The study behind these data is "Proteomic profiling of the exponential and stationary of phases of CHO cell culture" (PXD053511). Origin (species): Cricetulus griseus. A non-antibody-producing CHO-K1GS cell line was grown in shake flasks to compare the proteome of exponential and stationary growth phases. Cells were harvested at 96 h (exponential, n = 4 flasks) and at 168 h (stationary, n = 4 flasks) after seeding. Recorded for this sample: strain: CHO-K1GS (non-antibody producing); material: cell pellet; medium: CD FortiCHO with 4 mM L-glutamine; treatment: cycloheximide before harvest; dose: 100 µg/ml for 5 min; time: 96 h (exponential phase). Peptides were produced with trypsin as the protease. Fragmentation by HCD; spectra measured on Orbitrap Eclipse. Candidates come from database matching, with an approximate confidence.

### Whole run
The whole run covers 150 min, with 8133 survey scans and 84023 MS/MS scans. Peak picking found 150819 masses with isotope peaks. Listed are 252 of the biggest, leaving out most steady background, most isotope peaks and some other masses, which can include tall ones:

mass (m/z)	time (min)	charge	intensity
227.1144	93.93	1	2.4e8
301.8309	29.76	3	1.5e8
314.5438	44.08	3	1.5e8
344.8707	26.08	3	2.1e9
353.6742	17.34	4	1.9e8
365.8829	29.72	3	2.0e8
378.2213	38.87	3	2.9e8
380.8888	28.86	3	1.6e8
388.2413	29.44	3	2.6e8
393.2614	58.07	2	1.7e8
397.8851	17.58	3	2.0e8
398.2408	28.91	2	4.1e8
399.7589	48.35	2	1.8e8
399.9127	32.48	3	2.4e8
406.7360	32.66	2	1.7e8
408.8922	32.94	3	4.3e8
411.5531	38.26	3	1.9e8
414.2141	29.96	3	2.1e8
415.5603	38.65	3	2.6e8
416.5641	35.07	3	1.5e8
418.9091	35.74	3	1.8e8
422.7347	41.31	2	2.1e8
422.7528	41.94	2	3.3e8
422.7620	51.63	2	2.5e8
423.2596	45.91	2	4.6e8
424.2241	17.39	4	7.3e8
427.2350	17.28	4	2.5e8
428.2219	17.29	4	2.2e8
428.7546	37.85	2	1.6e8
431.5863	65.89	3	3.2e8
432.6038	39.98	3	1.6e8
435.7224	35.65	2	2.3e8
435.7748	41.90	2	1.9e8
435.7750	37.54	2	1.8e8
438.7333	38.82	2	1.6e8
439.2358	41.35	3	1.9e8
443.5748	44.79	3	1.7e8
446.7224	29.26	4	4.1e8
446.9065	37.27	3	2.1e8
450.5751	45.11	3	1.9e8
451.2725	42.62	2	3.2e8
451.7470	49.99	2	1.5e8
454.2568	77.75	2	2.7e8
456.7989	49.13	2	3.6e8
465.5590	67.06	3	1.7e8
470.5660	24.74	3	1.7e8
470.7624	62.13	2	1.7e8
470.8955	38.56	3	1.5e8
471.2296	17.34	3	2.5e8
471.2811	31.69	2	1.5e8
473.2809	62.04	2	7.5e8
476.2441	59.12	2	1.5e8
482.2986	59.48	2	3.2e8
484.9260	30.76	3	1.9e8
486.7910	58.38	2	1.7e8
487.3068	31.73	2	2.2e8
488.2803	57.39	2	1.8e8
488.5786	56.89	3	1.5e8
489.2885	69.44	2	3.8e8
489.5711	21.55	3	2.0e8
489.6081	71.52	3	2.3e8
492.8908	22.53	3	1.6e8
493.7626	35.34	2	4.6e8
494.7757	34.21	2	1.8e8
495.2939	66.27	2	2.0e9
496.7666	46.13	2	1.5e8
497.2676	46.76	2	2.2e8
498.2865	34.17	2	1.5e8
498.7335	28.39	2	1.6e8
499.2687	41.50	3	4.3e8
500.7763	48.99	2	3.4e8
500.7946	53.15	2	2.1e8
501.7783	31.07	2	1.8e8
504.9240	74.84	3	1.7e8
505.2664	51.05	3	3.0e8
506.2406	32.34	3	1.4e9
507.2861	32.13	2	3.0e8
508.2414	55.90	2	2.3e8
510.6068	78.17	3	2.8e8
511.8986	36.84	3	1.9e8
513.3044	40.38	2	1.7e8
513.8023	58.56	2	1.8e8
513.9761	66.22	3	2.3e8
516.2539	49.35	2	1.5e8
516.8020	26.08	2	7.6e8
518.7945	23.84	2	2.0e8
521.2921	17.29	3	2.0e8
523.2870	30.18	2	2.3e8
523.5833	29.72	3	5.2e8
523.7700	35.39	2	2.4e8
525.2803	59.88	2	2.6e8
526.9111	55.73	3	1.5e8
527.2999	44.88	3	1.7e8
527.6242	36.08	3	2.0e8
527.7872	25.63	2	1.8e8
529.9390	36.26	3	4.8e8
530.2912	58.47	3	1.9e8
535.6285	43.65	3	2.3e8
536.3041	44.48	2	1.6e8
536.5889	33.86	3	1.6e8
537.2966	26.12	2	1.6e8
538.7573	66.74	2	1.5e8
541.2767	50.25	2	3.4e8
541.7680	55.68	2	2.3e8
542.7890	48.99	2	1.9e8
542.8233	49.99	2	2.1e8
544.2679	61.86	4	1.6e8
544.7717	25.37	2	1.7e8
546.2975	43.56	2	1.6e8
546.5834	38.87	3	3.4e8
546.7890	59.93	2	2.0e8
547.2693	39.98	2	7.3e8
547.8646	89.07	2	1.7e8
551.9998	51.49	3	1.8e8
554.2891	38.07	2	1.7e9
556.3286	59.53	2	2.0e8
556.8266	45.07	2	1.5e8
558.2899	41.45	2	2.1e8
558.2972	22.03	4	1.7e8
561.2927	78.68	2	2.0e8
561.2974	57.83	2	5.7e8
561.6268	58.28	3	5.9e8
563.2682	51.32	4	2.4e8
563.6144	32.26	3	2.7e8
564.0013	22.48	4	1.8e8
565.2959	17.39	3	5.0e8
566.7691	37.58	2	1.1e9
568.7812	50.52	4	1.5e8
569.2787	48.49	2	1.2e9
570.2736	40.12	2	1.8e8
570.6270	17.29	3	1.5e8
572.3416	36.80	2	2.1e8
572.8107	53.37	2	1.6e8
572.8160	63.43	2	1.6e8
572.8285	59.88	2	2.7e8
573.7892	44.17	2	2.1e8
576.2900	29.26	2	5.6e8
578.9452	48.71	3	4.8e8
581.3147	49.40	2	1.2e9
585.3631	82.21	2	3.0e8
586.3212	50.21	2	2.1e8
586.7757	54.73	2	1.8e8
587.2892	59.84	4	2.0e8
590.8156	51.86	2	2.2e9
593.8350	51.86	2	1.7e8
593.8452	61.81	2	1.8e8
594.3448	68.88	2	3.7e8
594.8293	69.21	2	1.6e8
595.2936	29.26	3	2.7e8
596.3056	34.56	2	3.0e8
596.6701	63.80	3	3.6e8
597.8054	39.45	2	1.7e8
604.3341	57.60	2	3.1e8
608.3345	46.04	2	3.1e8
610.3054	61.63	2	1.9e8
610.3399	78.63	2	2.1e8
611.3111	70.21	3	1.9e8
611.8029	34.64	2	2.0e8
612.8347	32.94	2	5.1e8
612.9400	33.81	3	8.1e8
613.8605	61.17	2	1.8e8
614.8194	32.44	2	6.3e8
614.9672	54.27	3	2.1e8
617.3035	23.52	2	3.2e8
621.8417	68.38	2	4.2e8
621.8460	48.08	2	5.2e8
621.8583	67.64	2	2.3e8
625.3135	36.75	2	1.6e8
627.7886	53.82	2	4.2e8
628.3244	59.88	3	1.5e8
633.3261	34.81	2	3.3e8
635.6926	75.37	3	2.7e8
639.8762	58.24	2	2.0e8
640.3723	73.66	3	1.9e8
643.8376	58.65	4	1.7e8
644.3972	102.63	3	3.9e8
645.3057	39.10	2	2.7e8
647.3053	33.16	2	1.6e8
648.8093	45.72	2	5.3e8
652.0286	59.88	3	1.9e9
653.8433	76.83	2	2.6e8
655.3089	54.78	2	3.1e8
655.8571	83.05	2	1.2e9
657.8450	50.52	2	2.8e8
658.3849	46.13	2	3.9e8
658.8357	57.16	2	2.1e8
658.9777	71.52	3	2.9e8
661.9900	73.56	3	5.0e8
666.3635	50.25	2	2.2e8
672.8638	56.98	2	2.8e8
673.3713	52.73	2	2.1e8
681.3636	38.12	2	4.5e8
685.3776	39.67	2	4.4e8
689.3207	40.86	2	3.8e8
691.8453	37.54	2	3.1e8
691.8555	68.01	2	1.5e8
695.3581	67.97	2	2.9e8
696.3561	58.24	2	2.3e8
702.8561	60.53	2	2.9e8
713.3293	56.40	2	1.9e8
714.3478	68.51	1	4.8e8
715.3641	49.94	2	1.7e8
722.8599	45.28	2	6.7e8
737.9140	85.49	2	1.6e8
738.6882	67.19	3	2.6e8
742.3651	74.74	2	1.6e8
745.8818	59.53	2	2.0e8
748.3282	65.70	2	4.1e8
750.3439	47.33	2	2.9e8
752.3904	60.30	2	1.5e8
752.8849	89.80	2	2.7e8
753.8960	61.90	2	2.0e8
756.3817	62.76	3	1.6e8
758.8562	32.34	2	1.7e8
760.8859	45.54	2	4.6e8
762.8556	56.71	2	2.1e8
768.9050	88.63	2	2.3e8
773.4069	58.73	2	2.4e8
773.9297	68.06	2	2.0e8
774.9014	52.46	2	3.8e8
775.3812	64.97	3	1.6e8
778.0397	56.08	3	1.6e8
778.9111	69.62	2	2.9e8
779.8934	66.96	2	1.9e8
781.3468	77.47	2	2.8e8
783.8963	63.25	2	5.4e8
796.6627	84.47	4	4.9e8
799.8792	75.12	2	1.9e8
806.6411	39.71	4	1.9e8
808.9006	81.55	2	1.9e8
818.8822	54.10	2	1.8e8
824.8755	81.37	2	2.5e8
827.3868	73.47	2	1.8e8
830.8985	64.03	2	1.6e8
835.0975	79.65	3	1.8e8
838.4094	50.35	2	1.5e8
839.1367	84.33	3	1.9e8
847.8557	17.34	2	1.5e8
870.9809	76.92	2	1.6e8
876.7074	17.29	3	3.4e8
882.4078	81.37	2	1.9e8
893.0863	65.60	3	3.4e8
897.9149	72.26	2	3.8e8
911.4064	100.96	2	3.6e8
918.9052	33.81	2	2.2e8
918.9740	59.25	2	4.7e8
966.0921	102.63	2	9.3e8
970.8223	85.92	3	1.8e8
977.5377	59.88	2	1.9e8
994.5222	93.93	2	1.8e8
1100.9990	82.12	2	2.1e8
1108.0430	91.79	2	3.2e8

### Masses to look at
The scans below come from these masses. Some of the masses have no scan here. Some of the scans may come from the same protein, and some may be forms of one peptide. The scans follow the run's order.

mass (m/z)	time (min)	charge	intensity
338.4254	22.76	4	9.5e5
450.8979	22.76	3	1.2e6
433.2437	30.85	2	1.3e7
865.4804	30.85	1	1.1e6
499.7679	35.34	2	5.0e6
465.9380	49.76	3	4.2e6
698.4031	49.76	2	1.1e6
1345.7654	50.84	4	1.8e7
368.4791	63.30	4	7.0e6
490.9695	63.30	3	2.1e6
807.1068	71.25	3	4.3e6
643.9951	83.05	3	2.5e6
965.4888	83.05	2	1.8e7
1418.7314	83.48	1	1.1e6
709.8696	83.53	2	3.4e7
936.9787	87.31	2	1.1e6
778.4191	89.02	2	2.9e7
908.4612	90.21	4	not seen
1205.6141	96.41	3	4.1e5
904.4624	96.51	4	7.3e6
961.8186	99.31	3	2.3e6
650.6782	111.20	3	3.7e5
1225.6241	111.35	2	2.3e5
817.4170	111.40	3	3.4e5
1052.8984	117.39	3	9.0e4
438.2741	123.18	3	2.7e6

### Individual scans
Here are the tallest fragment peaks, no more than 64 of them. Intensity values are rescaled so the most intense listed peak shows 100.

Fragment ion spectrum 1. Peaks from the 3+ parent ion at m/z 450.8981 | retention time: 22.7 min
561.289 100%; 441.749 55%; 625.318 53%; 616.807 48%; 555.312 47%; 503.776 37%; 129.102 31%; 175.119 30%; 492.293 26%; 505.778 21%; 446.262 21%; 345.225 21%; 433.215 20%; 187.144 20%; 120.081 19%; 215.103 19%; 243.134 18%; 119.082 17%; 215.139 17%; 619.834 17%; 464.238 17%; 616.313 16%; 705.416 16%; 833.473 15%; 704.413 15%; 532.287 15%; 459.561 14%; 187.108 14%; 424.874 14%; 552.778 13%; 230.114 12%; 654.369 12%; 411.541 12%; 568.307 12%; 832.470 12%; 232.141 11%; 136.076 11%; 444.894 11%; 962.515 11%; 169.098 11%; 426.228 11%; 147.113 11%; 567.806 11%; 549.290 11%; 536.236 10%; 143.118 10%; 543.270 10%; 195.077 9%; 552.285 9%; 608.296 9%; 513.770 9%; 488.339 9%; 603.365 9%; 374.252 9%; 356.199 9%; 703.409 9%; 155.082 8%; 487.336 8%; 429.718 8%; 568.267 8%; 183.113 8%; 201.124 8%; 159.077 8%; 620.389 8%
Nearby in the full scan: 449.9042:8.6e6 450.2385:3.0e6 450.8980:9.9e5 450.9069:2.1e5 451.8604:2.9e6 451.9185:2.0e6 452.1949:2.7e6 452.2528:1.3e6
Identified fragments: 120.08 imm F | 175.12 y1 | 230.11 b2 | 232.14 y2 | 345.23 y3 | 444.89 precursor-H2O^3+ | 446.26 y7^2+ | 492.29 y4 | 503.78 y8^2+ | 552.29 y9-H2O^2+ | 552.78 y9-NH3^2+ | 561.29 y9^2+ | 603.37 y5-NH3 | 616.31 y10-H2O^2+ | 616.81 y10-NH3^2+ | 620.39 y5 | 625.32 y10^2+
Putative peptide: TQDDRDKFLGR
Conf.: 0.99
From: Sodium/potassium-transporting ATPase subunit beta (Atp1b3, A0A8C2M508)

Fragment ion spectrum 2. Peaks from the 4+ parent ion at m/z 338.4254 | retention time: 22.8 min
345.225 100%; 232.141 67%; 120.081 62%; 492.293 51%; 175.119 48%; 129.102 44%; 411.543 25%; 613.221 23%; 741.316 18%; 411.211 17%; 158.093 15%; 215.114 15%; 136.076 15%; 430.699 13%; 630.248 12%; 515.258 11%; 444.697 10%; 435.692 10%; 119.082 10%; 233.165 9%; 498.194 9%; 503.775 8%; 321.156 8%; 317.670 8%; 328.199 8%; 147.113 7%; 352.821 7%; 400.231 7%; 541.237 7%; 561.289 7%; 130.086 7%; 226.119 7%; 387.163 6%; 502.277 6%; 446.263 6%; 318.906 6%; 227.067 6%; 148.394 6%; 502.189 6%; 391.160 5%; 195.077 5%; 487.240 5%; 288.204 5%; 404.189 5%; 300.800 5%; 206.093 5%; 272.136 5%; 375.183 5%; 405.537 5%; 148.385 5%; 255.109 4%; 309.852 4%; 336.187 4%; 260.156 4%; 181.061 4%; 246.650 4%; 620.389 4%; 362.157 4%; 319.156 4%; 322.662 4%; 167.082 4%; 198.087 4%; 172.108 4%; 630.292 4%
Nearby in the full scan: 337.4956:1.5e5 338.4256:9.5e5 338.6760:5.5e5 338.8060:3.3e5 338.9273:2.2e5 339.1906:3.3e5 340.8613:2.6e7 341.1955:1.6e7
The same neutral mass as scan 1, at another charge and at about the same time. Recurring here: that scan's y1, y2, y3, y4, y5, y7^2+, y8^2+ and y9^2+.
Identified fragments: 120.08 imm F | 158.09 y1-NH3 | 175.12 y1 | 215.11 y2-NH3 | 232.14 y2 | 246.65 y4^2+ | 272.14 internal-DR | 328.20 y3-NH3 | 336.19 y8^3+ | 345.23 y3 | 387.16 internal-DDR | 400.23 internal-RDK | 446.26 y7^2+ | 492.29 y4 | 502.19 internal-DDRD | 503.78 y8^2+ | 515.26 internal-DRDK | 561.29 y9^2+ | 620.39 y5
Putative peptide: TQDDRDKFLGR
Conf.: 0.99
From: Sodium/potassium-transporting ATPase subunit beta (Atp1b3, A0A8C2M508)

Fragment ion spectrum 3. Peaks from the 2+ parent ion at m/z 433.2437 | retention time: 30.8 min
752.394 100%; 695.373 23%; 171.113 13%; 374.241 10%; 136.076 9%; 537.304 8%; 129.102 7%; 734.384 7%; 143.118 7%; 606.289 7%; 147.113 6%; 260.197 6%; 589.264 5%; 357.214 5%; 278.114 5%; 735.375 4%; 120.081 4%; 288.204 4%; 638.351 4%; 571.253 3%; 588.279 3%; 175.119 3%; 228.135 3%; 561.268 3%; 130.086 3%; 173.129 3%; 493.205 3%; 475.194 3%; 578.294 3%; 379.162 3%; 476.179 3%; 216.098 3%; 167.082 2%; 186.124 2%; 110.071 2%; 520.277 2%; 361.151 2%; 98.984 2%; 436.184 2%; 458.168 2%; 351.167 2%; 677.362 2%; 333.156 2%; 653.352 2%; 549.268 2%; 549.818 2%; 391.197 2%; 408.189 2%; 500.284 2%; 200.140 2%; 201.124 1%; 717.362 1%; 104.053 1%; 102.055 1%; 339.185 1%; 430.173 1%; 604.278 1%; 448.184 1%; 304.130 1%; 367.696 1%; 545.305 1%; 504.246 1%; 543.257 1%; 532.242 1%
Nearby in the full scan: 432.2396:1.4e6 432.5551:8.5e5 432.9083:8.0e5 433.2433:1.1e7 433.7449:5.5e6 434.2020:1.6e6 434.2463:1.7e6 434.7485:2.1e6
Identified fragments: 129.10 y1-H2O | 130.09 y1-NH3 | 136.08 imm Y | 143.12 a2 | 147.11 y1 | 171.11 b2 | 200.14 a3 | 216.10 internal-GGT | 228.14 b3 | 260.20 y2 | 278.11 internal-YN | 339.19 y6-H2O^2+ | 357.21 y3-NH3 | 361.15 internal-TYN-H2O | 367.70 y7-H2O^2+ | 374.24 y3 | 379.16 internal-TYN | 391.20 internal-YNL | 436.18 internal-GTYN | 520.28 y4-NH3 | 537.30 y4 | 578.29 a6 | 588.28 b6-H2O | 589.26 b6-NH3 | 606.29 b6 | 638.35 y5 | 677.36 y6-H2O | 695.37 y6 | 734.38 y7-H2O | 735.38 y7-NH3 | 752.39 y7
Putative peptide: IGGTYNLK
Conf.: 0.99
From: Sodium/potassium-transporting ATPase subunit beta (Atp1b3, A0A8C2M508)

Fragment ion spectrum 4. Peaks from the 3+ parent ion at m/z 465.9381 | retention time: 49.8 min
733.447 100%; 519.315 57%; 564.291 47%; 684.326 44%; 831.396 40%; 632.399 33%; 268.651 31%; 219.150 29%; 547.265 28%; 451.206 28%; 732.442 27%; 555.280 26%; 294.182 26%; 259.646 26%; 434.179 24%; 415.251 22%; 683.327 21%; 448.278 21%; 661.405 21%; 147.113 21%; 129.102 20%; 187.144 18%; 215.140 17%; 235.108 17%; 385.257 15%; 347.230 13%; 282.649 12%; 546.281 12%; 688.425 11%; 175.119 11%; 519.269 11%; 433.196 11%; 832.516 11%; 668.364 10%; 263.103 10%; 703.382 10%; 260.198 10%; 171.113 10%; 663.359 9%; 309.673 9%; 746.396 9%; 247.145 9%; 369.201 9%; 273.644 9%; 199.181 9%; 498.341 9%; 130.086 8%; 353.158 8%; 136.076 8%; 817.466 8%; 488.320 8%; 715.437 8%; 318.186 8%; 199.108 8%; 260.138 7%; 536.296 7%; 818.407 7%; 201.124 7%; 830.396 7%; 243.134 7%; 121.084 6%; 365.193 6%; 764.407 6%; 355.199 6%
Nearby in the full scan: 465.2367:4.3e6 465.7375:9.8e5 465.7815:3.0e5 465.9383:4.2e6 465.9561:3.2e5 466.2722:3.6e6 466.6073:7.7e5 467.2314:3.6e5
Identified fragments: 129.10 y1-H2O | 130.09 y1-NH3 | 147.11 y1 | 187.14 internal-TL-CO | 201.12 internal-VT | 215.14 internal-TL | 260.20 y2 | 273.64 b5-H2O^2+ | 282.65 b5^2+ | 347.23 y3 | 365.19 internal-HNI | 433.20 b4-H2O | 434.18 b4-NH3 | 448.28 y4 | 451.21 b4 | 519.32 y5 | 536.30 a5 | 546.28 b5-H2O | 547.27 b5-NH3 | 564.29 b5 | 632.40 y6 | 663.36 b6 | 715.44 y7-H2O | 733.45 y7 | 746.40 b7-H2O | 764.41 b7 | 832.52 y8
Putative peptide: QAHNIVTLATSIK
Conf.: 0.99
From: Citramalyl-CoA lyase, mitochondrial (Clybl, A0A8C2MKV0)
Likely co-fragmented peptide: TPAYIPIR/2 at m/z 465.78, with 175.12 y1 | 199.11 b2 | 385.26 y3 | 498.34 y4 | 661.41 y5 | 732.44 y6

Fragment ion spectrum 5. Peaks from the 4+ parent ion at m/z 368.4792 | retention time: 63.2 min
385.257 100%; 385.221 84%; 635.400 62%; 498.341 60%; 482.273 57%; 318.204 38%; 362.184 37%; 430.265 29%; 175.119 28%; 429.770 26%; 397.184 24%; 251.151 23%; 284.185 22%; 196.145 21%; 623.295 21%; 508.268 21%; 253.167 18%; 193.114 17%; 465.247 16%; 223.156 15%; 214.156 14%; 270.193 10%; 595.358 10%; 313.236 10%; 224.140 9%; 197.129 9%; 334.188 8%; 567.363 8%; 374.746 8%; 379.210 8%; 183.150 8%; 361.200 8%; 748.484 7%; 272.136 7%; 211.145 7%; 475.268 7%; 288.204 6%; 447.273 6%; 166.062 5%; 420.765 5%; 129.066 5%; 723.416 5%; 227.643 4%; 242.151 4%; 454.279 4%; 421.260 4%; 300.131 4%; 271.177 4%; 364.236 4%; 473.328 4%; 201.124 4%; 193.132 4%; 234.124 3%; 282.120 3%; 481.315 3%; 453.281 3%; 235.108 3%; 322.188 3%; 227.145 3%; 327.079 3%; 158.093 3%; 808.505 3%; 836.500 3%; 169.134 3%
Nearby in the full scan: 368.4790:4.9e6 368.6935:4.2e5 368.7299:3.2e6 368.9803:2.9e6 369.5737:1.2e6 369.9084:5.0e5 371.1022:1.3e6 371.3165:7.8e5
Identified fragments: 158.09 y1-NH3 | 175.12 y1 | 183.15 internal-PL-CO | 193.11 b3^2+ | 193.13 y3^2+ | 211.15 internal-PL | 214.16 internal-LQ-CO | 223.16 internal-IH-CO | 242.15 internal-LQ | 251.15 internal-IH | 253.17 b2-NH3 | 270.19 b2 | 271.18 y2-NH3 | 272.14 internal-RD | 288.20 y2 | 318.20 y5^2+ | 364.24 internal-IHL | 374.75 y6^2+ | 379.21 internal-QIH | 385.22 b3 | 385.26 y3 | 430.27 y7-NH3^2+ | 454.28 a4 | 465.25 b4-NH3 | 481.32 y4-NH3 | 482.27 b4 | 498.34 y4 | 567.36 a5 | 595.36 b5 | 635.40 y5 | 723.42 b6 | 748.48 y6 | 808.51 a7 | 836.50 b7
Putative peptide: LRDPLQIHLPLR
Conf.: 0.99
From: Calcium uniporter protein (Mcu, A0A9J7EVL2)

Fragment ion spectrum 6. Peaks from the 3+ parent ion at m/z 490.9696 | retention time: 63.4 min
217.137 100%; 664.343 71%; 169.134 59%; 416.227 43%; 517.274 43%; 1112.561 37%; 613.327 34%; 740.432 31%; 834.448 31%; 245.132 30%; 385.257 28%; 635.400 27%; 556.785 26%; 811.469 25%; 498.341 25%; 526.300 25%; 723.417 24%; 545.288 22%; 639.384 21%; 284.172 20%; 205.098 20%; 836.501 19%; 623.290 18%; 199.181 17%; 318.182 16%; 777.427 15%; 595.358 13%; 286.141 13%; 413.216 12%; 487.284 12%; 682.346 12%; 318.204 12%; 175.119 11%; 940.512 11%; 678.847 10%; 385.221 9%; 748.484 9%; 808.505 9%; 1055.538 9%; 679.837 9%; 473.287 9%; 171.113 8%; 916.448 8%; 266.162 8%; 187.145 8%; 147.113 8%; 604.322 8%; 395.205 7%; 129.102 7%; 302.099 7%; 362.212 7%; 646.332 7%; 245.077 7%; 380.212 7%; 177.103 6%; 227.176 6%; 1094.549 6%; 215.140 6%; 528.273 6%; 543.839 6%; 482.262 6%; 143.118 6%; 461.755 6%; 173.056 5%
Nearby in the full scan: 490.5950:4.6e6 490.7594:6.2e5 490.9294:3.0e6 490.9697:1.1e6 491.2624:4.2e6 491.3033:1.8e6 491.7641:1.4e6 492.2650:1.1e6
The same neutral mass as scan 5, in a different charge state and at about the same time. Recurring here: that scan's b6, b7, y1, y3, y4, y5, y5^2+ and y6.
Identified fragments: 175.12 y1 | 318.20 y5^2+ | 362.21 b6^2+ | 385.22 b3 | 385.26 y3 | 487.28 b8^2+ | 498.34 y4 | 543.84 y9^2+ | 595.36 b5 | 635.40 y5 | 723.42 b6 | 748.48 y6 | 808.51 a7 | 836.50 b7
Putative peptide: LRDPLQIHLPLR
Conf.: 0.99
From: Calcium uniporter protein (Mcu, A0A9J7EVL2)
Likely co-fragmented peptide: IMLGDEATLLEHK/3 at m/z 490.59, with 147.11 y1 | 245.13 b2 | 284.17 y2 | 413.22 y3 | 526.30 y4 | 639.38 y5 | 740.43 y6 | 811.47 y7 | 940.51 y8 | 1055.54 y9 | 1112.56 y10

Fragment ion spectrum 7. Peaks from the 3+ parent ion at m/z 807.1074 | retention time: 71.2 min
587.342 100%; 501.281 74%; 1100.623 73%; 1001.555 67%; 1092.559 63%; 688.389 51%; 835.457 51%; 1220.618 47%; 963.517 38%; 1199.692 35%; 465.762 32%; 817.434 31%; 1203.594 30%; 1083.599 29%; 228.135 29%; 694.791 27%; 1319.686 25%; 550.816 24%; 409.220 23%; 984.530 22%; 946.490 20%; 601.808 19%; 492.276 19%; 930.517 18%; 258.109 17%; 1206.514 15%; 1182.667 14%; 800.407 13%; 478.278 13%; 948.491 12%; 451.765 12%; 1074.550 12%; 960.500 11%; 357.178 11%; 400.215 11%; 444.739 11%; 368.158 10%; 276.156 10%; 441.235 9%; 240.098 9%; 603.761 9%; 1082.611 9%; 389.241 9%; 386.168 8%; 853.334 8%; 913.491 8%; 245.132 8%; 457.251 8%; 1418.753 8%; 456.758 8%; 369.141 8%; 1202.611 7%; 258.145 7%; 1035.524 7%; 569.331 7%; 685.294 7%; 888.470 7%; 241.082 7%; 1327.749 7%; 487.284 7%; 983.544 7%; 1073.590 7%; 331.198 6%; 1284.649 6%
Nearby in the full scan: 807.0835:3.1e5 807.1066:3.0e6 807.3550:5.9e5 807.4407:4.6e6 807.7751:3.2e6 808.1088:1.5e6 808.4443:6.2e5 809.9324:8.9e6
Identified fragments: 228.14 b2 | 240.10 internal-QE-H2O | 258.11 internal-QE | 258.15 y2-H2O | 276.16 y2 | 357.18 internal-VQE | 368.16 internal-QEQ-H2O | 386.17 internal-QEQ | 389.24 y3 | 400.22 b7-H2O^2+ | 409.22 b7^2+ | 441.24 internal-PTLE | 456.76 b8-H2O^2+ | 457.25 b8-NH3^2+ | 465.76 b8^2+ | 478.28 b4 | 492.28 b9-H2O^2+ | 501.28 b9^2+ | 550.82 b10^2+ | 569.33 y5-H2O | 587.34 y5 | 601.81 y10-H2O^2+ | 688.39 y6 | 800.41 b7-NH3 | 817.43 b7 | 835.46 y7 | 913.49 b8-NH3 | 930.52 b8 | 946.49 y8-NH3 | 963.52 y8 | 983.54 b9-H2O | 984.53 b9-NH3 | 1001.56 b9 | 1074.55 y9-H2O | 1082.61 b10-H2O | 1083.60 b10-NH3 | 1092.56 y9 | 1100.62 b10 | 1182.67 b11-NH3 | 1199.69 b11 | 1202.61 y10-H2O | 1203.59 y10-NH3 | 1220.62 y10 | 1319.69 y11 | 1327.75 b12 | 1418.75 y12
Putative peptide: QVIHPNQIAVVQEQFTPTLEK
Conf.: 0.99
From: Citramalyl-CoA lyase, mitochondrial (Clybl, A0A8C2MKV0)

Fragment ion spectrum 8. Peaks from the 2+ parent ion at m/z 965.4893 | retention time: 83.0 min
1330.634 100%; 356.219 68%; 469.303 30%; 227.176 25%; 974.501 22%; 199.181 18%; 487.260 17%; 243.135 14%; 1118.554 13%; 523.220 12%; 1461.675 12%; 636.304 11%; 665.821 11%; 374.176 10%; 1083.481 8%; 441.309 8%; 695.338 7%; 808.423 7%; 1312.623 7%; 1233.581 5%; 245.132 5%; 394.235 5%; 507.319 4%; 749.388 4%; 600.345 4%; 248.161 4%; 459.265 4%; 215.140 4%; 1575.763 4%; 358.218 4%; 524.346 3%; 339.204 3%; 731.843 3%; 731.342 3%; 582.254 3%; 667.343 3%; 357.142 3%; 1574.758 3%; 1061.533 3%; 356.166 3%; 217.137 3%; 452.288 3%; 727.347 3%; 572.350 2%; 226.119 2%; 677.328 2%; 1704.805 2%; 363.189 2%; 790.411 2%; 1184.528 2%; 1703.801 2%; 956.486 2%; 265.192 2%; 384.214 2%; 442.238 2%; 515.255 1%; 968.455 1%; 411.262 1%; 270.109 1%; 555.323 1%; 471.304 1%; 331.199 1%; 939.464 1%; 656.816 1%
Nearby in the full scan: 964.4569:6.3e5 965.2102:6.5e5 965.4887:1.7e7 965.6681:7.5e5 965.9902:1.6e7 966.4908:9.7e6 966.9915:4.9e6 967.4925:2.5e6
Identified fragments: 199.18 a2 | 215.14 internal-IE-CO | 217.14 internal-LM-CO | 226.12 internal-PQ | 227.18 b2 | 243.14 internal-IE | 245.13 internal-LM | 248.16 y2 | 270.11 internal-PDG | 339.20 internal-PQI | 356.17 internal-ELM-H2O | 356.22 b3 | 357.14 internal-PDGS | 363.19 y3 | 374.18 internal-ELM | 441.31 a4 | 452.29 internal-PQII | 469.30 b4 | 487.26 internal-IELM | 523.22 y4 | 572.35 a5 | 582.25 internal-PDGSPQ | 600.35 b5 | 636.30 y5 | 656.82 y12-H2O^2+ | 665.82 y12^2+ | 727.35 internal-PQIIC[+57.0215]D | 731.34 y13^2+ | 731.84 y13^2+ isotope | 749.39 y6 | 956.49 b9 | 974.50 y8 | 1061.53 y9 | 1118.55 y10 | 1233.58 y11 | 1312.62 y12-H2O | 1330.63 y12 | 1461.68 y13 | 1574.76 y14 | 1575.76 y14 isotope | 1703.80 y15 | 1704.81 y15 isotope
Putative peptide: IIELMPDGSPQIIC[+57.0215]DTK
Conf.: 0.99
From: Sodium/potassium-transporting ATPase subunit beta (Atp1b3, A0A8C2M508)

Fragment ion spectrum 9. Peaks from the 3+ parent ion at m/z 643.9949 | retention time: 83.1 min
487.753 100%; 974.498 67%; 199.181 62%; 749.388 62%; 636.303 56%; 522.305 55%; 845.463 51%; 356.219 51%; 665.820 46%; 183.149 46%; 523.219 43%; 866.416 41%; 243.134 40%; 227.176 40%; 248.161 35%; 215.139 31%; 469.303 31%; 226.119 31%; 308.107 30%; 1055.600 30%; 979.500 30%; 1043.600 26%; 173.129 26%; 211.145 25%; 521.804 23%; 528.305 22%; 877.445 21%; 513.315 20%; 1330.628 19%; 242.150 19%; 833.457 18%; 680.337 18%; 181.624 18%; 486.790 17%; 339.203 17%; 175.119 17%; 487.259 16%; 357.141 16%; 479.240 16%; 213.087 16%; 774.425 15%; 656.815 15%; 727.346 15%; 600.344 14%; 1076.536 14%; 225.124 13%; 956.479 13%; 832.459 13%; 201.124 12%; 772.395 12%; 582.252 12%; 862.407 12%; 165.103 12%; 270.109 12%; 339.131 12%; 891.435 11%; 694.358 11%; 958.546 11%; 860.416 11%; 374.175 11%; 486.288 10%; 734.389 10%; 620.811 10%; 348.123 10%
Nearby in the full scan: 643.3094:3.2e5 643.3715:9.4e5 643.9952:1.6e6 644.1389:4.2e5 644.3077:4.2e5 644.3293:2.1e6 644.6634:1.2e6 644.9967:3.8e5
The same neutral mass as scan 8, at another charge and at about the same time. Shared peaks include scan 8's b9, y2, y4, y5, y6, y8, y12 and y12^2+.
Identified fragments: 199.18 a2 | 213.09 internal-PD | 215.14 internal-IE-CO | 225.12 internal-IE-H2O | 226.12 internal-PQ | 227.18 b2 | 243.13 internal-IE | 248.16 y2 | 270.11 internal-PDG | 339.20 internal-PQI | 356.22 b3 | 357.14 internal-PDGS | 374.18 internal-ELM | 469.30 b4 | 479.24 y8-NH3^2+ | 487.26 internal-IELM | 487.75 y8^2+ | 523.22 y4 | 582.25 internal-PDGSPQ | 600.34 b5 | 636.30 y5 | 656.82 y12-H2O^2+ | 665.82 y12^2+ | 727.35 internal-PQIIC[+57.0215]D | 749.39 y6 | 860.42 y7-NH3 | 877.45 y7 | 956.48 b9 | 974.50 y8 | 1330.63 y12
Putative peptide: IIELMPDGSPQIIC[+57.0215]DTK
Conf.: 0.99
From: Sodium/potassium-transporting ATPase subunit beta (Atp1b3, A0A8C2M508)
Likely co-fragmented peptide: LQSLFEDHFQGQLHSLAAHPIANFPLQR/5 at m/z 643.74, with 175.12 y1 | 242.15 b2 | 513.32 y4 | 774.43 y6 | 845.46 y7 | 958.55 y8 | 1055.60 y9

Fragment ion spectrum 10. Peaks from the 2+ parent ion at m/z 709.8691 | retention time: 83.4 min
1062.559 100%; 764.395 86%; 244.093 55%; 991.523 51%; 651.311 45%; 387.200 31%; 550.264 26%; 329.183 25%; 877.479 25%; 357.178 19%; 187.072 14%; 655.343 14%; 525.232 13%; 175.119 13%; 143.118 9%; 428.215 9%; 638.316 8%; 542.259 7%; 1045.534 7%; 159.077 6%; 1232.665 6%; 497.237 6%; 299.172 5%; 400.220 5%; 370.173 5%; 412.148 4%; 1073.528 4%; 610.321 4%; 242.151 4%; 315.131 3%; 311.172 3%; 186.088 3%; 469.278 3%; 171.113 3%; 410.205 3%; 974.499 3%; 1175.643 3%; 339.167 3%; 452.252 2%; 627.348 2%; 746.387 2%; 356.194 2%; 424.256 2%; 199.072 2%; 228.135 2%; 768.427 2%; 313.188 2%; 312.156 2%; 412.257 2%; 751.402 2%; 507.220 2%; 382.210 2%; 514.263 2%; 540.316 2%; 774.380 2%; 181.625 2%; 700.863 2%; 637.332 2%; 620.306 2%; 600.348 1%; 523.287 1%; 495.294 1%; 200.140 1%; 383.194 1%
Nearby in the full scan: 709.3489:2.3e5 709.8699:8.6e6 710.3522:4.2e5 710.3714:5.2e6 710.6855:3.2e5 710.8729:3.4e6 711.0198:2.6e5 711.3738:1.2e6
Identified fragments: 143.12 internal-GI-CO | 159.08 a2 | 171.11 internal-GI | 175.12 y1 | 186.09 internal-AN | 187.07 b2 | 200.14 internal-NI-CO | 228.14 internal-NI | 242.15 internal-AGI | 244.09 b3 | 299.17 internal-IAN | 313.19 internal-AGIA | 329.18 a4 | 339.17 b4-H2O | 356.19 internal-GIAN | 357.18 b4 | 370.17 y3-NH3 | 387.20 y3 | 400.22 a5 | 410.21 b5-H2O | 412.26 internal-IANI | 428.22 b5 | 514.26 a6 | 525.23 b6-NH3 | 542.26 b6 | 550.26 y4 | 627.35 a7 | 637.33 b7-H2O | 638.32 b7-NH3 | 651.31 y5 | 655.34 b7 | 700.86 precursor-H2O^2+ | 746.39 y6-H2O | 751.40 b8-NH3 | 764.40 y6 | 768.43 b8 | 877.48 y7 | 974.50 y8-NH3 | 991.52 y8 | 1045.53 y9-NH3 | 1062.56 y9 | 1175.64 y10 | 1232.67 y11
Putative peptide: DAGIANILTYPDR
Conf.: 0.99
From: Sodium/potassium-transporting ATPase subunit beta (Atp1b3, A0A8C2M508)

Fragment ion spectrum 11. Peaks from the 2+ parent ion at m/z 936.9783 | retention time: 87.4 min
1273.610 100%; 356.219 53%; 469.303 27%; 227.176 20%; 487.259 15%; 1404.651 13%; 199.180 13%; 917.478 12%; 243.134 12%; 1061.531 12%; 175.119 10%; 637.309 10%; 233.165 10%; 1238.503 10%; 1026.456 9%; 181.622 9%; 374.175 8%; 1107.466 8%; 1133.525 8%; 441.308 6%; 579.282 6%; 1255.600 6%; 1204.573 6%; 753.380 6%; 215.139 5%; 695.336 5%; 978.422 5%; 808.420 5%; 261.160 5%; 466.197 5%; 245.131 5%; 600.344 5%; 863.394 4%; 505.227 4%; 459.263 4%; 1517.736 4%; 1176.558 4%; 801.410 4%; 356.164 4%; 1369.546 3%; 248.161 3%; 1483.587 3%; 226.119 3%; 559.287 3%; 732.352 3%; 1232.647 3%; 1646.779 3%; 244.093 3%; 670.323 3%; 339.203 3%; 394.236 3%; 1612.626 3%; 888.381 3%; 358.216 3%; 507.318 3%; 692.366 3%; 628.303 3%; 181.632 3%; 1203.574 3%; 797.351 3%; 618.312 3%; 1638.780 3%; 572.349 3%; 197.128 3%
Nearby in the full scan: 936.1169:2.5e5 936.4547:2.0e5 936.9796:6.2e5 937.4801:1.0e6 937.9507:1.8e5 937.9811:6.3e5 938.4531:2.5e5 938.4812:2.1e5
Against scan 9, this peptide measures about 57.02 Da lighter. Recurring here: scan 9's b2, b3, b4, b5 and y2. Moved by the same mass: scan 9's y4 to 466.20, y5 to 579.28, y6 to 692.37, y8 to 917.48, y12 to 1273.61.
Identified fragments: 199.18 a2 | 215.14 internal-IE-CO | 226.12 internal-PQ | 227.18 b2 | 243.13 internal-IE | 245.13 internal-LM | 248.16 y2 | 339.20 internal-PQI | 356.16 internal-ELM-H2O | 356.22 b3 | 374.18 internal-ELM | 441.31 a4 | 466.20 y4 | 469.30 b4 | 487.26 internal-IELM | 572.35 a5 | 579.28 y5 | 600.34 b5 | 628.30 y12-H2O^2+ | 637.31 y12^2+ | 670.32 internal-PQIICD | 692.37 y6 | 917.48 y8 | 1061.53 y10 | 1176.56 y11 | 1255.60 y12-H2O | 1273.61 y12 | 1404.65 y13 | 1517.74 y14 | 1646.78 y15
Putative peptide: IIELMPDGSPQIICDTK
Conf.: 0.99
From: Sodium/potassium-transporting ATPase subunit beta (Atp1b3, A0A8C2M508)

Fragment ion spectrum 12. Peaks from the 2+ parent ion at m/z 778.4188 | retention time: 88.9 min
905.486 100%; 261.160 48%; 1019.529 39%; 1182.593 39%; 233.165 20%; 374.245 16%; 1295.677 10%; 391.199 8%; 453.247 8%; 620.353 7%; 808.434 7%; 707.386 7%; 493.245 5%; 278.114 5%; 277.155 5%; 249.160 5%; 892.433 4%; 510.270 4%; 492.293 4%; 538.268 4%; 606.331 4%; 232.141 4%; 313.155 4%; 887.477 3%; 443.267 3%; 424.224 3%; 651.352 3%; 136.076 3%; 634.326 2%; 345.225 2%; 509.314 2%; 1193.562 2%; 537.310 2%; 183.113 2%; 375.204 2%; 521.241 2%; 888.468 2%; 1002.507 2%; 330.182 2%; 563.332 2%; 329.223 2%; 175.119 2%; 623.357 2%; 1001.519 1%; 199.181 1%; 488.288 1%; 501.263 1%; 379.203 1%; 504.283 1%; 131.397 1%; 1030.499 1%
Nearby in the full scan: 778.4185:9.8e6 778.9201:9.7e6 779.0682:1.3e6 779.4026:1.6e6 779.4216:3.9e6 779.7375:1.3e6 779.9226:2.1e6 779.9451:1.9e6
Identified fragments: 136.08 imm Y | 175.12 y1 | 232.14 y2 | 233.17 a2 | 249.16 internal-IY-CO | 261.16 b2 | 277.16 internal-IY | 278.11 internal-YN | 345.23 y3 | 374.25 b3 | 391.20 internal-IYN | 424.22 internal-FIY | 453.25 y9^2+ | 492.29 y4 | 501.26 y10-H2O^2+ | 509.31 a4 | 510.27 y10^2+ | 537.31 b4 | 538.27 internal-FIYN | 563.33 y5 | 620.35 y6 | 623.36 a5 | 634.33 b5-NH3 | 651.35 b5 | 707.39 y7 | 808.43 y8 | 887.48 y9-H2O | 888.47 y9-NH3 | 905.49 y9 | 1001.52 y10-H2O | 1002.51 y10-NH3 | 1019.53 y10 | 1182.59 y11 | 1295.68 y12
Putative peptide: LFIYNPTSGAFLGR
Conf.: 0.99
From: Sodium/potassium-transporting ATPase subunit beta (Atp1b3, A0A8C2M508)

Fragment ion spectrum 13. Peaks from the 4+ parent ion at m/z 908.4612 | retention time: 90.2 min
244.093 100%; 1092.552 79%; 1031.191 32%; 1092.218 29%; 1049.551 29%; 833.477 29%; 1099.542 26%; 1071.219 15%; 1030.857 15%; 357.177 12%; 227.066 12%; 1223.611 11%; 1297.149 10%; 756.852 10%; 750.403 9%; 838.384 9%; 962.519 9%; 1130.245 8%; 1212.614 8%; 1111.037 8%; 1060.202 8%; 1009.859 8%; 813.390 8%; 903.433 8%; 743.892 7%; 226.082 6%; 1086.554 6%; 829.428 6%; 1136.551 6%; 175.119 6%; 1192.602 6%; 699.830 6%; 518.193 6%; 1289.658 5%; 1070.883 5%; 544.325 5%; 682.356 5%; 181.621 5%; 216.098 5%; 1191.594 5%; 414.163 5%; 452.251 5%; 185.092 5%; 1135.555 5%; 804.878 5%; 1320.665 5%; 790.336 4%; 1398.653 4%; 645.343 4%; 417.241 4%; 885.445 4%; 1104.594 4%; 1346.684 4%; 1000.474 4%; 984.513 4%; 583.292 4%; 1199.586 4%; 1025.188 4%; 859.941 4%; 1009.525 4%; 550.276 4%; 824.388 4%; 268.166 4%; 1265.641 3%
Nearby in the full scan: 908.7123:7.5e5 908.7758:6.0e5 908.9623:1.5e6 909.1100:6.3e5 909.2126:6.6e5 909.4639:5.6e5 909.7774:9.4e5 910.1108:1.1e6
Identified fragments: 216.10 a2 | 226.08 b2-H2O | 227.07 b2-NH3 | 244.09 b2 | 268.17 internal-PGL | 357.18 b3 | 452.25 internal-PSPGL | 583.29 internal-PSPGLM | 645.34 internal-PGLMVF | 750.40 y6 | 804.88 y13-H2O^2+ | 1030.86 y27^3+ | 1031.19 b28^3+ | 1092.22 y29^3+ | 1092.55 y29^3+ isotope | 1111.04 y19^2+ | 1223.61 y21^2+ | 1297.15 y22^2+ | 1346.68 y23^2+
Putative peptide: DQIPSPGLMVFPKPPSALEYTYSM[+15.9949]SKPLTYEK
Conf.: 0.90
From: Sodium/potassium-transporting ATPase subunit beta (Atp1b3, A0A8C2M508)

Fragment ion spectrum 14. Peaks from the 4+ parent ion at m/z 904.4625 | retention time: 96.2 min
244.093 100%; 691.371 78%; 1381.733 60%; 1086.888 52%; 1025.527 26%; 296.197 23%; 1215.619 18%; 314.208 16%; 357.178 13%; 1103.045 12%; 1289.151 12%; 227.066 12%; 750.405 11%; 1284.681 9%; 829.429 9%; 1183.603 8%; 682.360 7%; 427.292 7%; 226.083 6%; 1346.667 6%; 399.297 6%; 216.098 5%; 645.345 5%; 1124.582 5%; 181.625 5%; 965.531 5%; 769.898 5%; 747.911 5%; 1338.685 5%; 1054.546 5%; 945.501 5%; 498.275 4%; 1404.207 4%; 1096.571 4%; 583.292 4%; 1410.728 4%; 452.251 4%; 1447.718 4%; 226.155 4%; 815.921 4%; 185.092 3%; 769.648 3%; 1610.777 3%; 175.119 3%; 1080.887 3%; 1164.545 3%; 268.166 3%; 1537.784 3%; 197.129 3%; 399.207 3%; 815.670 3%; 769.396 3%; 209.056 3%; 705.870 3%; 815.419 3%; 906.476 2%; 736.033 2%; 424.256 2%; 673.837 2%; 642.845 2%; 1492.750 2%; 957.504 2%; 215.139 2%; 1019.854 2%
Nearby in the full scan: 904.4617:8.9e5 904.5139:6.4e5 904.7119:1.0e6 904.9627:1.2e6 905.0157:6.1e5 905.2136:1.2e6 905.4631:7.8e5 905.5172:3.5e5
Compared with scan 13, the neutral mass is about 15.99 Da lighter. Shared peaks include that scan's b2, b3 and y6. Moved by the same mass, divided by the ion's charge: that scan's y19^2+ to 1103.05, y21^2+ to 1215.62, y22^2+ to 1289.15, y23^2+ to 1338.69, y27^3+ to 1025.53.
Identified fragments: 185.09 internal-PS | 216.10 a2 | 226.08 b2-H2O | 226.16 internal-PK | 227.07 b2-NH3 | 244.09 b2 | 268.17 internal-PGL | 357.18 b3 | 399.21 internal-PGLM | 452.25 internal-PSPGL | 498.28 internal-PGLMV | 583.29 internal-PSPGLM | 645.35 internal-PGLMVF | 673.84 y11^2+ | 705.87 b13^2+ | 750.41 y6 | 815.42 y29^4+ | 815.67 y29^4+ isotope | 815.92 y29^4+ 2nd isotope | 965.53 y8 | 1025.53 y27^3+ | 1054.55 y28^3+ | 1086.89 y29^3+ | 1096.57 y9 | 1103.05 y19^2+ | 1124.58 y30^3+ | 1183.60 y10 | 1215.62 y21^2+ | 1289.15 y22^2+ | 1338.69 y23^2+ | 1346.67 y11 | 1404.21 y24^2+ | 1447.72 y12 | 1537.78 y27^2+ | 1610.78 y13
Putative peptide: DQIPSPGLMVFPKPPSALEYTYSMSKPLTYEK
Conf.: 0.99
From: Sodium/potassium-transporting ATPase subunit beta (Atp1b3, A0A8C2M508)
Likely co-fragmented peptide: LTVLPPELGNLDLTGQK/2 at m/z 904.51, with 215.14 b2 | 314.21 b3 | 427.29 b4 | 945.50 y9 | 1284.68 y12 | 1381.73 y13

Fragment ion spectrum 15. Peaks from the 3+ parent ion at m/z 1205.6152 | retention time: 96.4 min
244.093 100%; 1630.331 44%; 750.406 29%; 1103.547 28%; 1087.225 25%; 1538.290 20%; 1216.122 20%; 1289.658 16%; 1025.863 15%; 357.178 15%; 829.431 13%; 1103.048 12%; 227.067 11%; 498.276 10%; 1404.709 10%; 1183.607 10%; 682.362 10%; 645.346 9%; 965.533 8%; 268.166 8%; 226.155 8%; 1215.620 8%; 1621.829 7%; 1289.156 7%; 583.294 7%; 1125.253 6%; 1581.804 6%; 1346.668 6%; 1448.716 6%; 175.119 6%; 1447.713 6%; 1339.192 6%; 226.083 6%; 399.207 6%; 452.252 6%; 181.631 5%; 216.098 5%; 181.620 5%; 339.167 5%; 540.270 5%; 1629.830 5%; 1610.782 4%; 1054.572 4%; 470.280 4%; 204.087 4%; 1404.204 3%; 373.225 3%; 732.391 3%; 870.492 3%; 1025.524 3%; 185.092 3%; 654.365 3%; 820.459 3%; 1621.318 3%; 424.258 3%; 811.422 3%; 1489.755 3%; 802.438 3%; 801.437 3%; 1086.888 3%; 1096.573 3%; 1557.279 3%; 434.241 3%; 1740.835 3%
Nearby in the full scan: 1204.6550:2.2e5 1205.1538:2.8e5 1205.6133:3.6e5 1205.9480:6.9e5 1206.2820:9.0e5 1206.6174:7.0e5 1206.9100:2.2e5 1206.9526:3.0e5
The same neutral mass as scan 14, at another charge and at about the same time. Shared peaks include scan 14's y11, y12, y13, y19^2+, y21^2+, y22^2+, y24^2+ and y29^3+.
Identified fragments: 185.09 internal-PS | 216.10 a2 | 226.08 b2-H2O | 226.16 internal-PK | 227.07 b2-NH3 | 244.09 b2 | 268.17 internal-PGL | 339.17 b3-H2O | 357.18 b3 | 373.23 internal-FPK | 399.21 internal-PGLM | 452.25 internal-PSPGL | 470.28 internal-FPKP | 498.28 internal-PGLMV | 540.27 y4 | 583.29 internal-PSPGLM | 645.35 internal-PGLMVF | 732.39 y6-H2O | 750.41 y6 | 965.53 y8 | 1086.89 y29^3+ | 1096.57 y9 | 1103.05 y19^2+ | 1103.55 y19^2+ isotope | 1183.61 y10 | 1215.62 y21^2+ | 1216.12 y21^2+ isotope | 1289.16 y22^2+ | 1289.66 y22^2+ isotope | 1346.67 y11 | 1404.20 y24^2+ | 1404.71 y24^2+ isotope | 1447.71 y12 | 1448.72 y12 isotope | 1538.29 b28^2+ | 1610.78 y13 | 1621.32 y29-NH3^2+ | 1621.83 y29-NH3^2+ isotope | 1629.83 y29^2+
Putative peptide: DQIPSPGLMVFPKPPSALEYTYSMSKPLTYEK
Conf.: 0.90
From: Sodium/potassium-transporting ATPase subunit beta (Atp1b3, A0A8C2M508)

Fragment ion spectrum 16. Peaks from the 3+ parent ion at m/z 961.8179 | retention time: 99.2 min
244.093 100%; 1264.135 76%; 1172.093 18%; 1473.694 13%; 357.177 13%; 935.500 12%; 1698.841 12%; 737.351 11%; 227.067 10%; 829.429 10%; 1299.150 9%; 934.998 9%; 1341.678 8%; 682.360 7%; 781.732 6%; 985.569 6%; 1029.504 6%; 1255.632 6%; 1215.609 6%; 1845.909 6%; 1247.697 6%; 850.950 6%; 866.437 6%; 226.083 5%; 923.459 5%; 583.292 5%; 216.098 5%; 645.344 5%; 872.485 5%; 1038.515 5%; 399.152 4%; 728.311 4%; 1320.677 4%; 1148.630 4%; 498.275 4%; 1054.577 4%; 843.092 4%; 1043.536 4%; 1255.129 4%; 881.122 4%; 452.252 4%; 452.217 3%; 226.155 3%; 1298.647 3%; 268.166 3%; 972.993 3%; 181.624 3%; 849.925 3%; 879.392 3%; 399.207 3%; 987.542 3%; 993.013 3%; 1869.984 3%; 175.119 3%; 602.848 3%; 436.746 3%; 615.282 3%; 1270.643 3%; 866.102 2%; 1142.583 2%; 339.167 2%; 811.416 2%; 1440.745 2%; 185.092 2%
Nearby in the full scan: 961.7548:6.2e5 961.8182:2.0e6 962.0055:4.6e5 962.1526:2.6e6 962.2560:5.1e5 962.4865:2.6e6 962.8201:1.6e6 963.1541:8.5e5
Against scan 14, this peptide measures about 731.39 Da lighter. Shared peaks include that scan's b2 and b3. Shifted by that mass, divided by the ion's charge: scan 14's y10 to 452.22 (y4 here), y11 to 615.28 (y5 here), y13 to 879.39 (y7 here), y19^2+ to 737.35 (y13^2+ here), y21^2+ to 849.93 (y15^2+ here).
Identified fragments: 185.09 internal-PS | 216.10 a2 | 226.08 b2-H2O | 226.16 internal-PK | 227.07 b2-NH3 | 244.09 b2 | 268.17 internal-PGL | 339.17 b3-H2O | 357.18 b3 | 399.21 internal-PGLM | 452.22 y4 | 452.25 internal-PSPGL | 498.28 internal-PGLMV | 583.29 internal-PSPGLM | 615.28 y5 | 645.34 internal-PGLMVF | 737.35 y13^2+ | 843.09 y23^3+ | 849.93 y15^2+ | 879.39 y7 | 923.46 y16^2+ | 972.99 y17^2+ | 1029.50 y18-H2O^2+ | 1172.09 y21^2+ | 1215.61 y22^2+ | 1255.13 y23-H2O^2+ | 1255.63 y23-NH3^2+ | 1264.14 y23^2+ | 1320.68 y24^2+ | 1473.69 y13 | 1698.84 y15 | 1845.91 y16
Putative peptide: DQIPSPGLMVFPKPPSALEYTYSMSK
Conf.: 0.90
From: Sodium/potassium-transporting ATPase subunit beta (Atp1b3, A0A8C2M508)

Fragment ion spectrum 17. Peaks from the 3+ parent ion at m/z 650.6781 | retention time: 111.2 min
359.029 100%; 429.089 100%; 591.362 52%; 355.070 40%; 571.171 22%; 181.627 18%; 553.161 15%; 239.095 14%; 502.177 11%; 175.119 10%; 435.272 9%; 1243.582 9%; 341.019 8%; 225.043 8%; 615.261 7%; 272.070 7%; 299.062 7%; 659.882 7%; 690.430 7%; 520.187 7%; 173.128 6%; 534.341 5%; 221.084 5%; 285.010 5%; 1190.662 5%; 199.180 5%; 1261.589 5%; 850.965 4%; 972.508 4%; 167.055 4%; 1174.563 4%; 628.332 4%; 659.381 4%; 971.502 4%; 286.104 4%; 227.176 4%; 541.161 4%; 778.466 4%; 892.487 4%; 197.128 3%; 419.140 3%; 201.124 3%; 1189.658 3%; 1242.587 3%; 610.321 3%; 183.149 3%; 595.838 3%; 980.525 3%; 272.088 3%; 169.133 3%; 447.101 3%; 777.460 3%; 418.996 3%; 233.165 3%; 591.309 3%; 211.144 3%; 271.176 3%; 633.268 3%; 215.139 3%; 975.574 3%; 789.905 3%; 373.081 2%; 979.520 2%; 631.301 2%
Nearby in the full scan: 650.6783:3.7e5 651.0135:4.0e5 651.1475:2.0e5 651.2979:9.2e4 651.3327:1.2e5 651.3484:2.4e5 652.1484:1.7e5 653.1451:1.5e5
Identified fragments: 175.12 y1 | 271.18 y2-NH3 | 272.07 b2 | 419.14 b3 | 435.27 y3 | 502.18 b4-H2O | 520.19 b4 | 534.34 y4 | 591.36 y5 | 615.26 b5-H2O | 633.27 b5 | 659.38 y12^2+ | 690.43 y6 | 777.46 y7 | 892.49 y8 | 971.50 b8 | 972.51 b8 isotope | 979.52 y9 | 1189.66 y11 | 1242.59 b11-H2O
Putative peptide: C[+57.0215]Q[-17.0265]FTLKPISDSVGVFLR
Conf.: 0.75
From: Calcium uniporter protein (Mcu, A0A9J7EVL2), if the peptide is right

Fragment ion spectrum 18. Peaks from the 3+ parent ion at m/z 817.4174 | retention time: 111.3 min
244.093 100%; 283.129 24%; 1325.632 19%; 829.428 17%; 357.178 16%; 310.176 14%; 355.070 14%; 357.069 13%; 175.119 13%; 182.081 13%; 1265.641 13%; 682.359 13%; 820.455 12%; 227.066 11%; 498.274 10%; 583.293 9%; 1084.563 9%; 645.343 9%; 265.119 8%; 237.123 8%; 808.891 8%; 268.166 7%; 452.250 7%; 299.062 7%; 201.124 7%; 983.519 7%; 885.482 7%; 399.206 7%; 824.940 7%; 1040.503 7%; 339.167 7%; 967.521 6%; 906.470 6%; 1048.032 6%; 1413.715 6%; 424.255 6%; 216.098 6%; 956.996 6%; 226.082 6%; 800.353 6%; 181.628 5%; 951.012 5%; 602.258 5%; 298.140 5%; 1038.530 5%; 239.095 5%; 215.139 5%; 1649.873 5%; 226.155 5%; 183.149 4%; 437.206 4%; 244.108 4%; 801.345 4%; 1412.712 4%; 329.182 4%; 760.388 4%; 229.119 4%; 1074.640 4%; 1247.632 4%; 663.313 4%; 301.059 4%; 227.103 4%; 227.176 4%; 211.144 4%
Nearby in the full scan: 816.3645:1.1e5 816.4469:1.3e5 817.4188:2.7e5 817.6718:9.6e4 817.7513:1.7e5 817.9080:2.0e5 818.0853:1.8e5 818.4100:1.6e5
Against scan 16, this peptide measures about 433.20 Da lighter. Shared peaks include that scan's b2 and b3. Shifted by that mass: scan 16's y5 to 182.08 (y1 here), y13 to 1040.50 (y9 here), y15 to 1265.64 (y11 here), y16 to 1412.71 (y12 here).
Identified fragments: 182.08 y1 | 183.15 internal-IP-CO | 211.14 internal-IP | 216.10 a2 | 226.08 b2-H2O | 226.16 internal-PK | 227.07 b2-NH3 | 244.09 b2 | 265.12 y2-H2O | 268.17 internal-PGL | 283.13 y2 | 329.18 a3 | 339.17 b3-H2O | 357.18 b3 | 399.21 internal-PGLM | 437.21 b4-NH3 | 452.25 internal-PSPGL | 498.27 internal-PGLMV | 583.29 internal-PSPGLM | 645.34 internal-PGLMVF | 1038.53 b10 | 1040.50 y9 | 1084.56 b20^2+ | 1247.63 y11-H2O | 1265.64 y11 | 1412.71 y12 | 1413.72 y12 isotope
Putative peptide: DQIPSPGLMVFPKPPSALEYTY
Conf.: 0.90
From: Sodium/potassium-transporting ATPase subunit beta (Atp1b3, A0A8C2M508)

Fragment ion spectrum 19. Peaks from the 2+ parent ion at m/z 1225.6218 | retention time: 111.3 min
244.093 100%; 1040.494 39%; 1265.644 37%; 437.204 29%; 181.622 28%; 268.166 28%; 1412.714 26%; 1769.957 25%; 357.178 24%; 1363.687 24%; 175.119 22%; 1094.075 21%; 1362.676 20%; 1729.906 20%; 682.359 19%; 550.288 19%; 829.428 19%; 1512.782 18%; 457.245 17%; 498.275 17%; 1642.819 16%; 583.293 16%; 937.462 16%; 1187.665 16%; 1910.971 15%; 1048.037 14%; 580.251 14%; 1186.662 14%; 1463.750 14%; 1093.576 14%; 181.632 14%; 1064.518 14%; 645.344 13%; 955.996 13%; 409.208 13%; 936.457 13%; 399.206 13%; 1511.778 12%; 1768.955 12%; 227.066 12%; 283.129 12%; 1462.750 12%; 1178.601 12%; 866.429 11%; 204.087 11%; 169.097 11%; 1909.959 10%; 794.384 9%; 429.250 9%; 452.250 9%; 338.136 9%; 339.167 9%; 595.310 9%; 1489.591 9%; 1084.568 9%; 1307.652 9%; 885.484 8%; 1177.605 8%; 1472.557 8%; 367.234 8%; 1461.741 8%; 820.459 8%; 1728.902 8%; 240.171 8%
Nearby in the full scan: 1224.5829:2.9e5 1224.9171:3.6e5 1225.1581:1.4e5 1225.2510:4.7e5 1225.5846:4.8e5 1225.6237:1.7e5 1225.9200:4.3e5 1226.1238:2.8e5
Same neutral mass as scan 18, at another charge and at about the same time. The peaks in common include that scan's b2, b3, b20^2+, y2, y9, y11 and y12.
Identified fragments: 227.07 b2-NH3 | 244.09 b2 | 268.17 internal-PGL | 283.13 y2 | 339.17 b3-H2O | 357.18 b3 | 399.21 internal-PGLM | 437.20 b4-NH3 | 452.25 internal-PSPGL | 498.28 internal-PGLMV | 583.29 internal-PSPGLM | 595.31 internal-PPSALE | 645.34 internal-PGLMVF | 1040.49 y9 | 1084.57 b20^2+ | 1265.64 y11 | 1412.71 y12 | 1511.78 y13 | 1512.78 y13 isotope | 1642.82 y14
Putative peptide: DQIPSPGLMVFPKPPSALEYTY
Conf.: 0.90
From: Sodium/potassium-transporting ATPase subunit beta (Atp1b3, A0A8C2M508)

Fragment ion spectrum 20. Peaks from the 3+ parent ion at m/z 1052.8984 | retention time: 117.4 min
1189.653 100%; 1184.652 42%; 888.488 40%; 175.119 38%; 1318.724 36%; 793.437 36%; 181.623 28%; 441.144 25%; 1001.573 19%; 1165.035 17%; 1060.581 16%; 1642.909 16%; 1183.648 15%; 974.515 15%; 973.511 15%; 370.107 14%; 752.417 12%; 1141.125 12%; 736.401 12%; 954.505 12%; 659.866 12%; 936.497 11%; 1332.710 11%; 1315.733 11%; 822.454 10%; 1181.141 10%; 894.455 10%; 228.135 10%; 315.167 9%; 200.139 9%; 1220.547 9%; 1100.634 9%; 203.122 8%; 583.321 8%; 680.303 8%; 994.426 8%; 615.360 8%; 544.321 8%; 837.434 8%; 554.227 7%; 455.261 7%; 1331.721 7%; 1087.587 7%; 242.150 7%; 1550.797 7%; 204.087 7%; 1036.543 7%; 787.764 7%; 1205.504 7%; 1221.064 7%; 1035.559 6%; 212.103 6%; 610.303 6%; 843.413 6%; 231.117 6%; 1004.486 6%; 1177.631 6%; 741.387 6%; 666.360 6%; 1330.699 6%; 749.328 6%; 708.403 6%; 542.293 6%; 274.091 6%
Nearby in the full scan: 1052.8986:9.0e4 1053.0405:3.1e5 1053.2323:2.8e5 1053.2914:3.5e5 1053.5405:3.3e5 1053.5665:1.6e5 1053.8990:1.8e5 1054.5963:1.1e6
Identified fragments: 200.14 a2 | 228.14 b2 | 315.17 b3 | 888.49 y8 | 1001.57 y9 | 1100.63 y10 | 1315.73 y12
Putative peptide: INSVSSGLAEADLETILQSQVLPSSLM[+15.9949]LPK
Conf.: 0.60
From: Citramalyl-CoA lyase, mitochondrial (Clybl, A0A8C2MKV0), if the peptide is right

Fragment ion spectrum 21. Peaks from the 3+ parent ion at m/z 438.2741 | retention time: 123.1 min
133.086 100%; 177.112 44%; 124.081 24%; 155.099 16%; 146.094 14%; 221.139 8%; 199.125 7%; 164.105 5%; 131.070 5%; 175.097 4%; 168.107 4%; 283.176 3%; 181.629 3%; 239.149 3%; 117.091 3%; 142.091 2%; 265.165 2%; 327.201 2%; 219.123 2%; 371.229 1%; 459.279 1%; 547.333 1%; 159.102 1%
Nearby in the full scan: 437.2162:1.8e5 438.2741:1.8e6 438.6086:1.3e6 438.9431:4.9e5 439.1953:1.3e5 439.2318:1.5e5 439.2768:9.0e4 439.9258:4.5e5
Identified fragments: no assignments
Putative peptide: unidentified

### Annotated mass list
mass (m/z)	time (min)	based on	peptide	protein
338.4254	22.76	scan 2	TQDDRDKFLGR	Atp1b3
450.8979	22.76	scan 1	TQDDRDKFLGR	Atp1b3
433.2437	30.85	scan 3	IGGTYNLK	Atp1b3
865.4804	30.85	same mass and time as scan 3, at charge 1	IGGTYNLK	Atp1b3
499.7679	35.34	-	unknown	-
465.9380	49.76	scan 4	QAHNIVTLATSIK	Clybl
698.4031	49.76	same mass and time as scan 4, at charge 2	QAHNIVTLATSIK	Clybl
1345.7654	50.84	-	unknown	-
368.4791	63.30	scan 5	LRDPLQIHLPLR	Mcu
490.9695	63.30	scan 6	LRDPLQIHLPLR	Mcu
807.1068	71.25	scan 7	QVIHPNQIAVVQEQFTPTLEK	Clybl
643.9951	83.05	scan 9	IIELMPDGSPQIIC[+57.0215]DTK	Atp1b3
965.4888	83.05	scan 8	IIELMPDGSPQIIC[+57.0215]DTK	Atp1b3
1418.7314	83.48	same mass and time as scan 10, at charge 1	DAGIANILTYPDR	Atp1b3
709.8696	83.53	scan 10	DAGIANILTYPDR	Atp1b3
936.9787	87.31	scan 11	IIELMPDGSPQIICDTK	Atp1b3
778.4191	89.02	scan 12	LFIYNPTSGAFLGR	Atp1b3
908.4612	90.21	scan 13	DQIPSPGLMVFPKPPSALEYTYSM[+15.9949]SKPLTYEK	Atp1b3
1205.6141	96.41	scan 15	DQIPSPGLMVFPKPPSALEYTYSMSKPLTYEK	Atp1b3
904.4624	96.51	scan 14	DQIPSPGLMVFPKPPSALEYTYSMSKPLTYEK	Atp1b3
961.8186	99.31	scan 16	DQIPSPGLMVFPKPPSALEYTYSMSK	Atp1b3
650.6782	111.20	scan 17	C[+57.0215]Q[-17.0265]FTLKPISDSVGVFLR (uncertain)	Mcu, if the peptide is right
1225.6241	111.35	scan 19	DQIPSPGLMVFPKPPSALEYTY	Atp1b3
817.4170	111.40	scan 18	DQIPSPGLMVFPKPPSALEYTY	Atp1b3
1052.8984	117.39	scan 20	INSVSSGLAEADLETILQSQVLPSSLM[+15.9949]LPK (uncertain)	Clybl, if the peptide is right
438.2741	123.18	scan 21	unknown	-

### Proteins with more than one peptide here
- Scans 1, 2, 3, 8, 9, 10, 11, 12, 13, 14, 15, 16, 18 and 19: 8 peptides of Sodium/potassium-transporting ATPase subunit beta (Atp1b3, A0A8C2M508). These scans cover residues 18-31, 74-105, 178-207 and 252-270 of its 279 residues.
- Scans 4 and 7: 2 peptides of Citramalyl-CoA lyase, mitochondrial (Clybl, A0A8C2MKV0). These scans cover residues 268-288 and 324-336 of its 338 residues. Scan 20 may belong here too.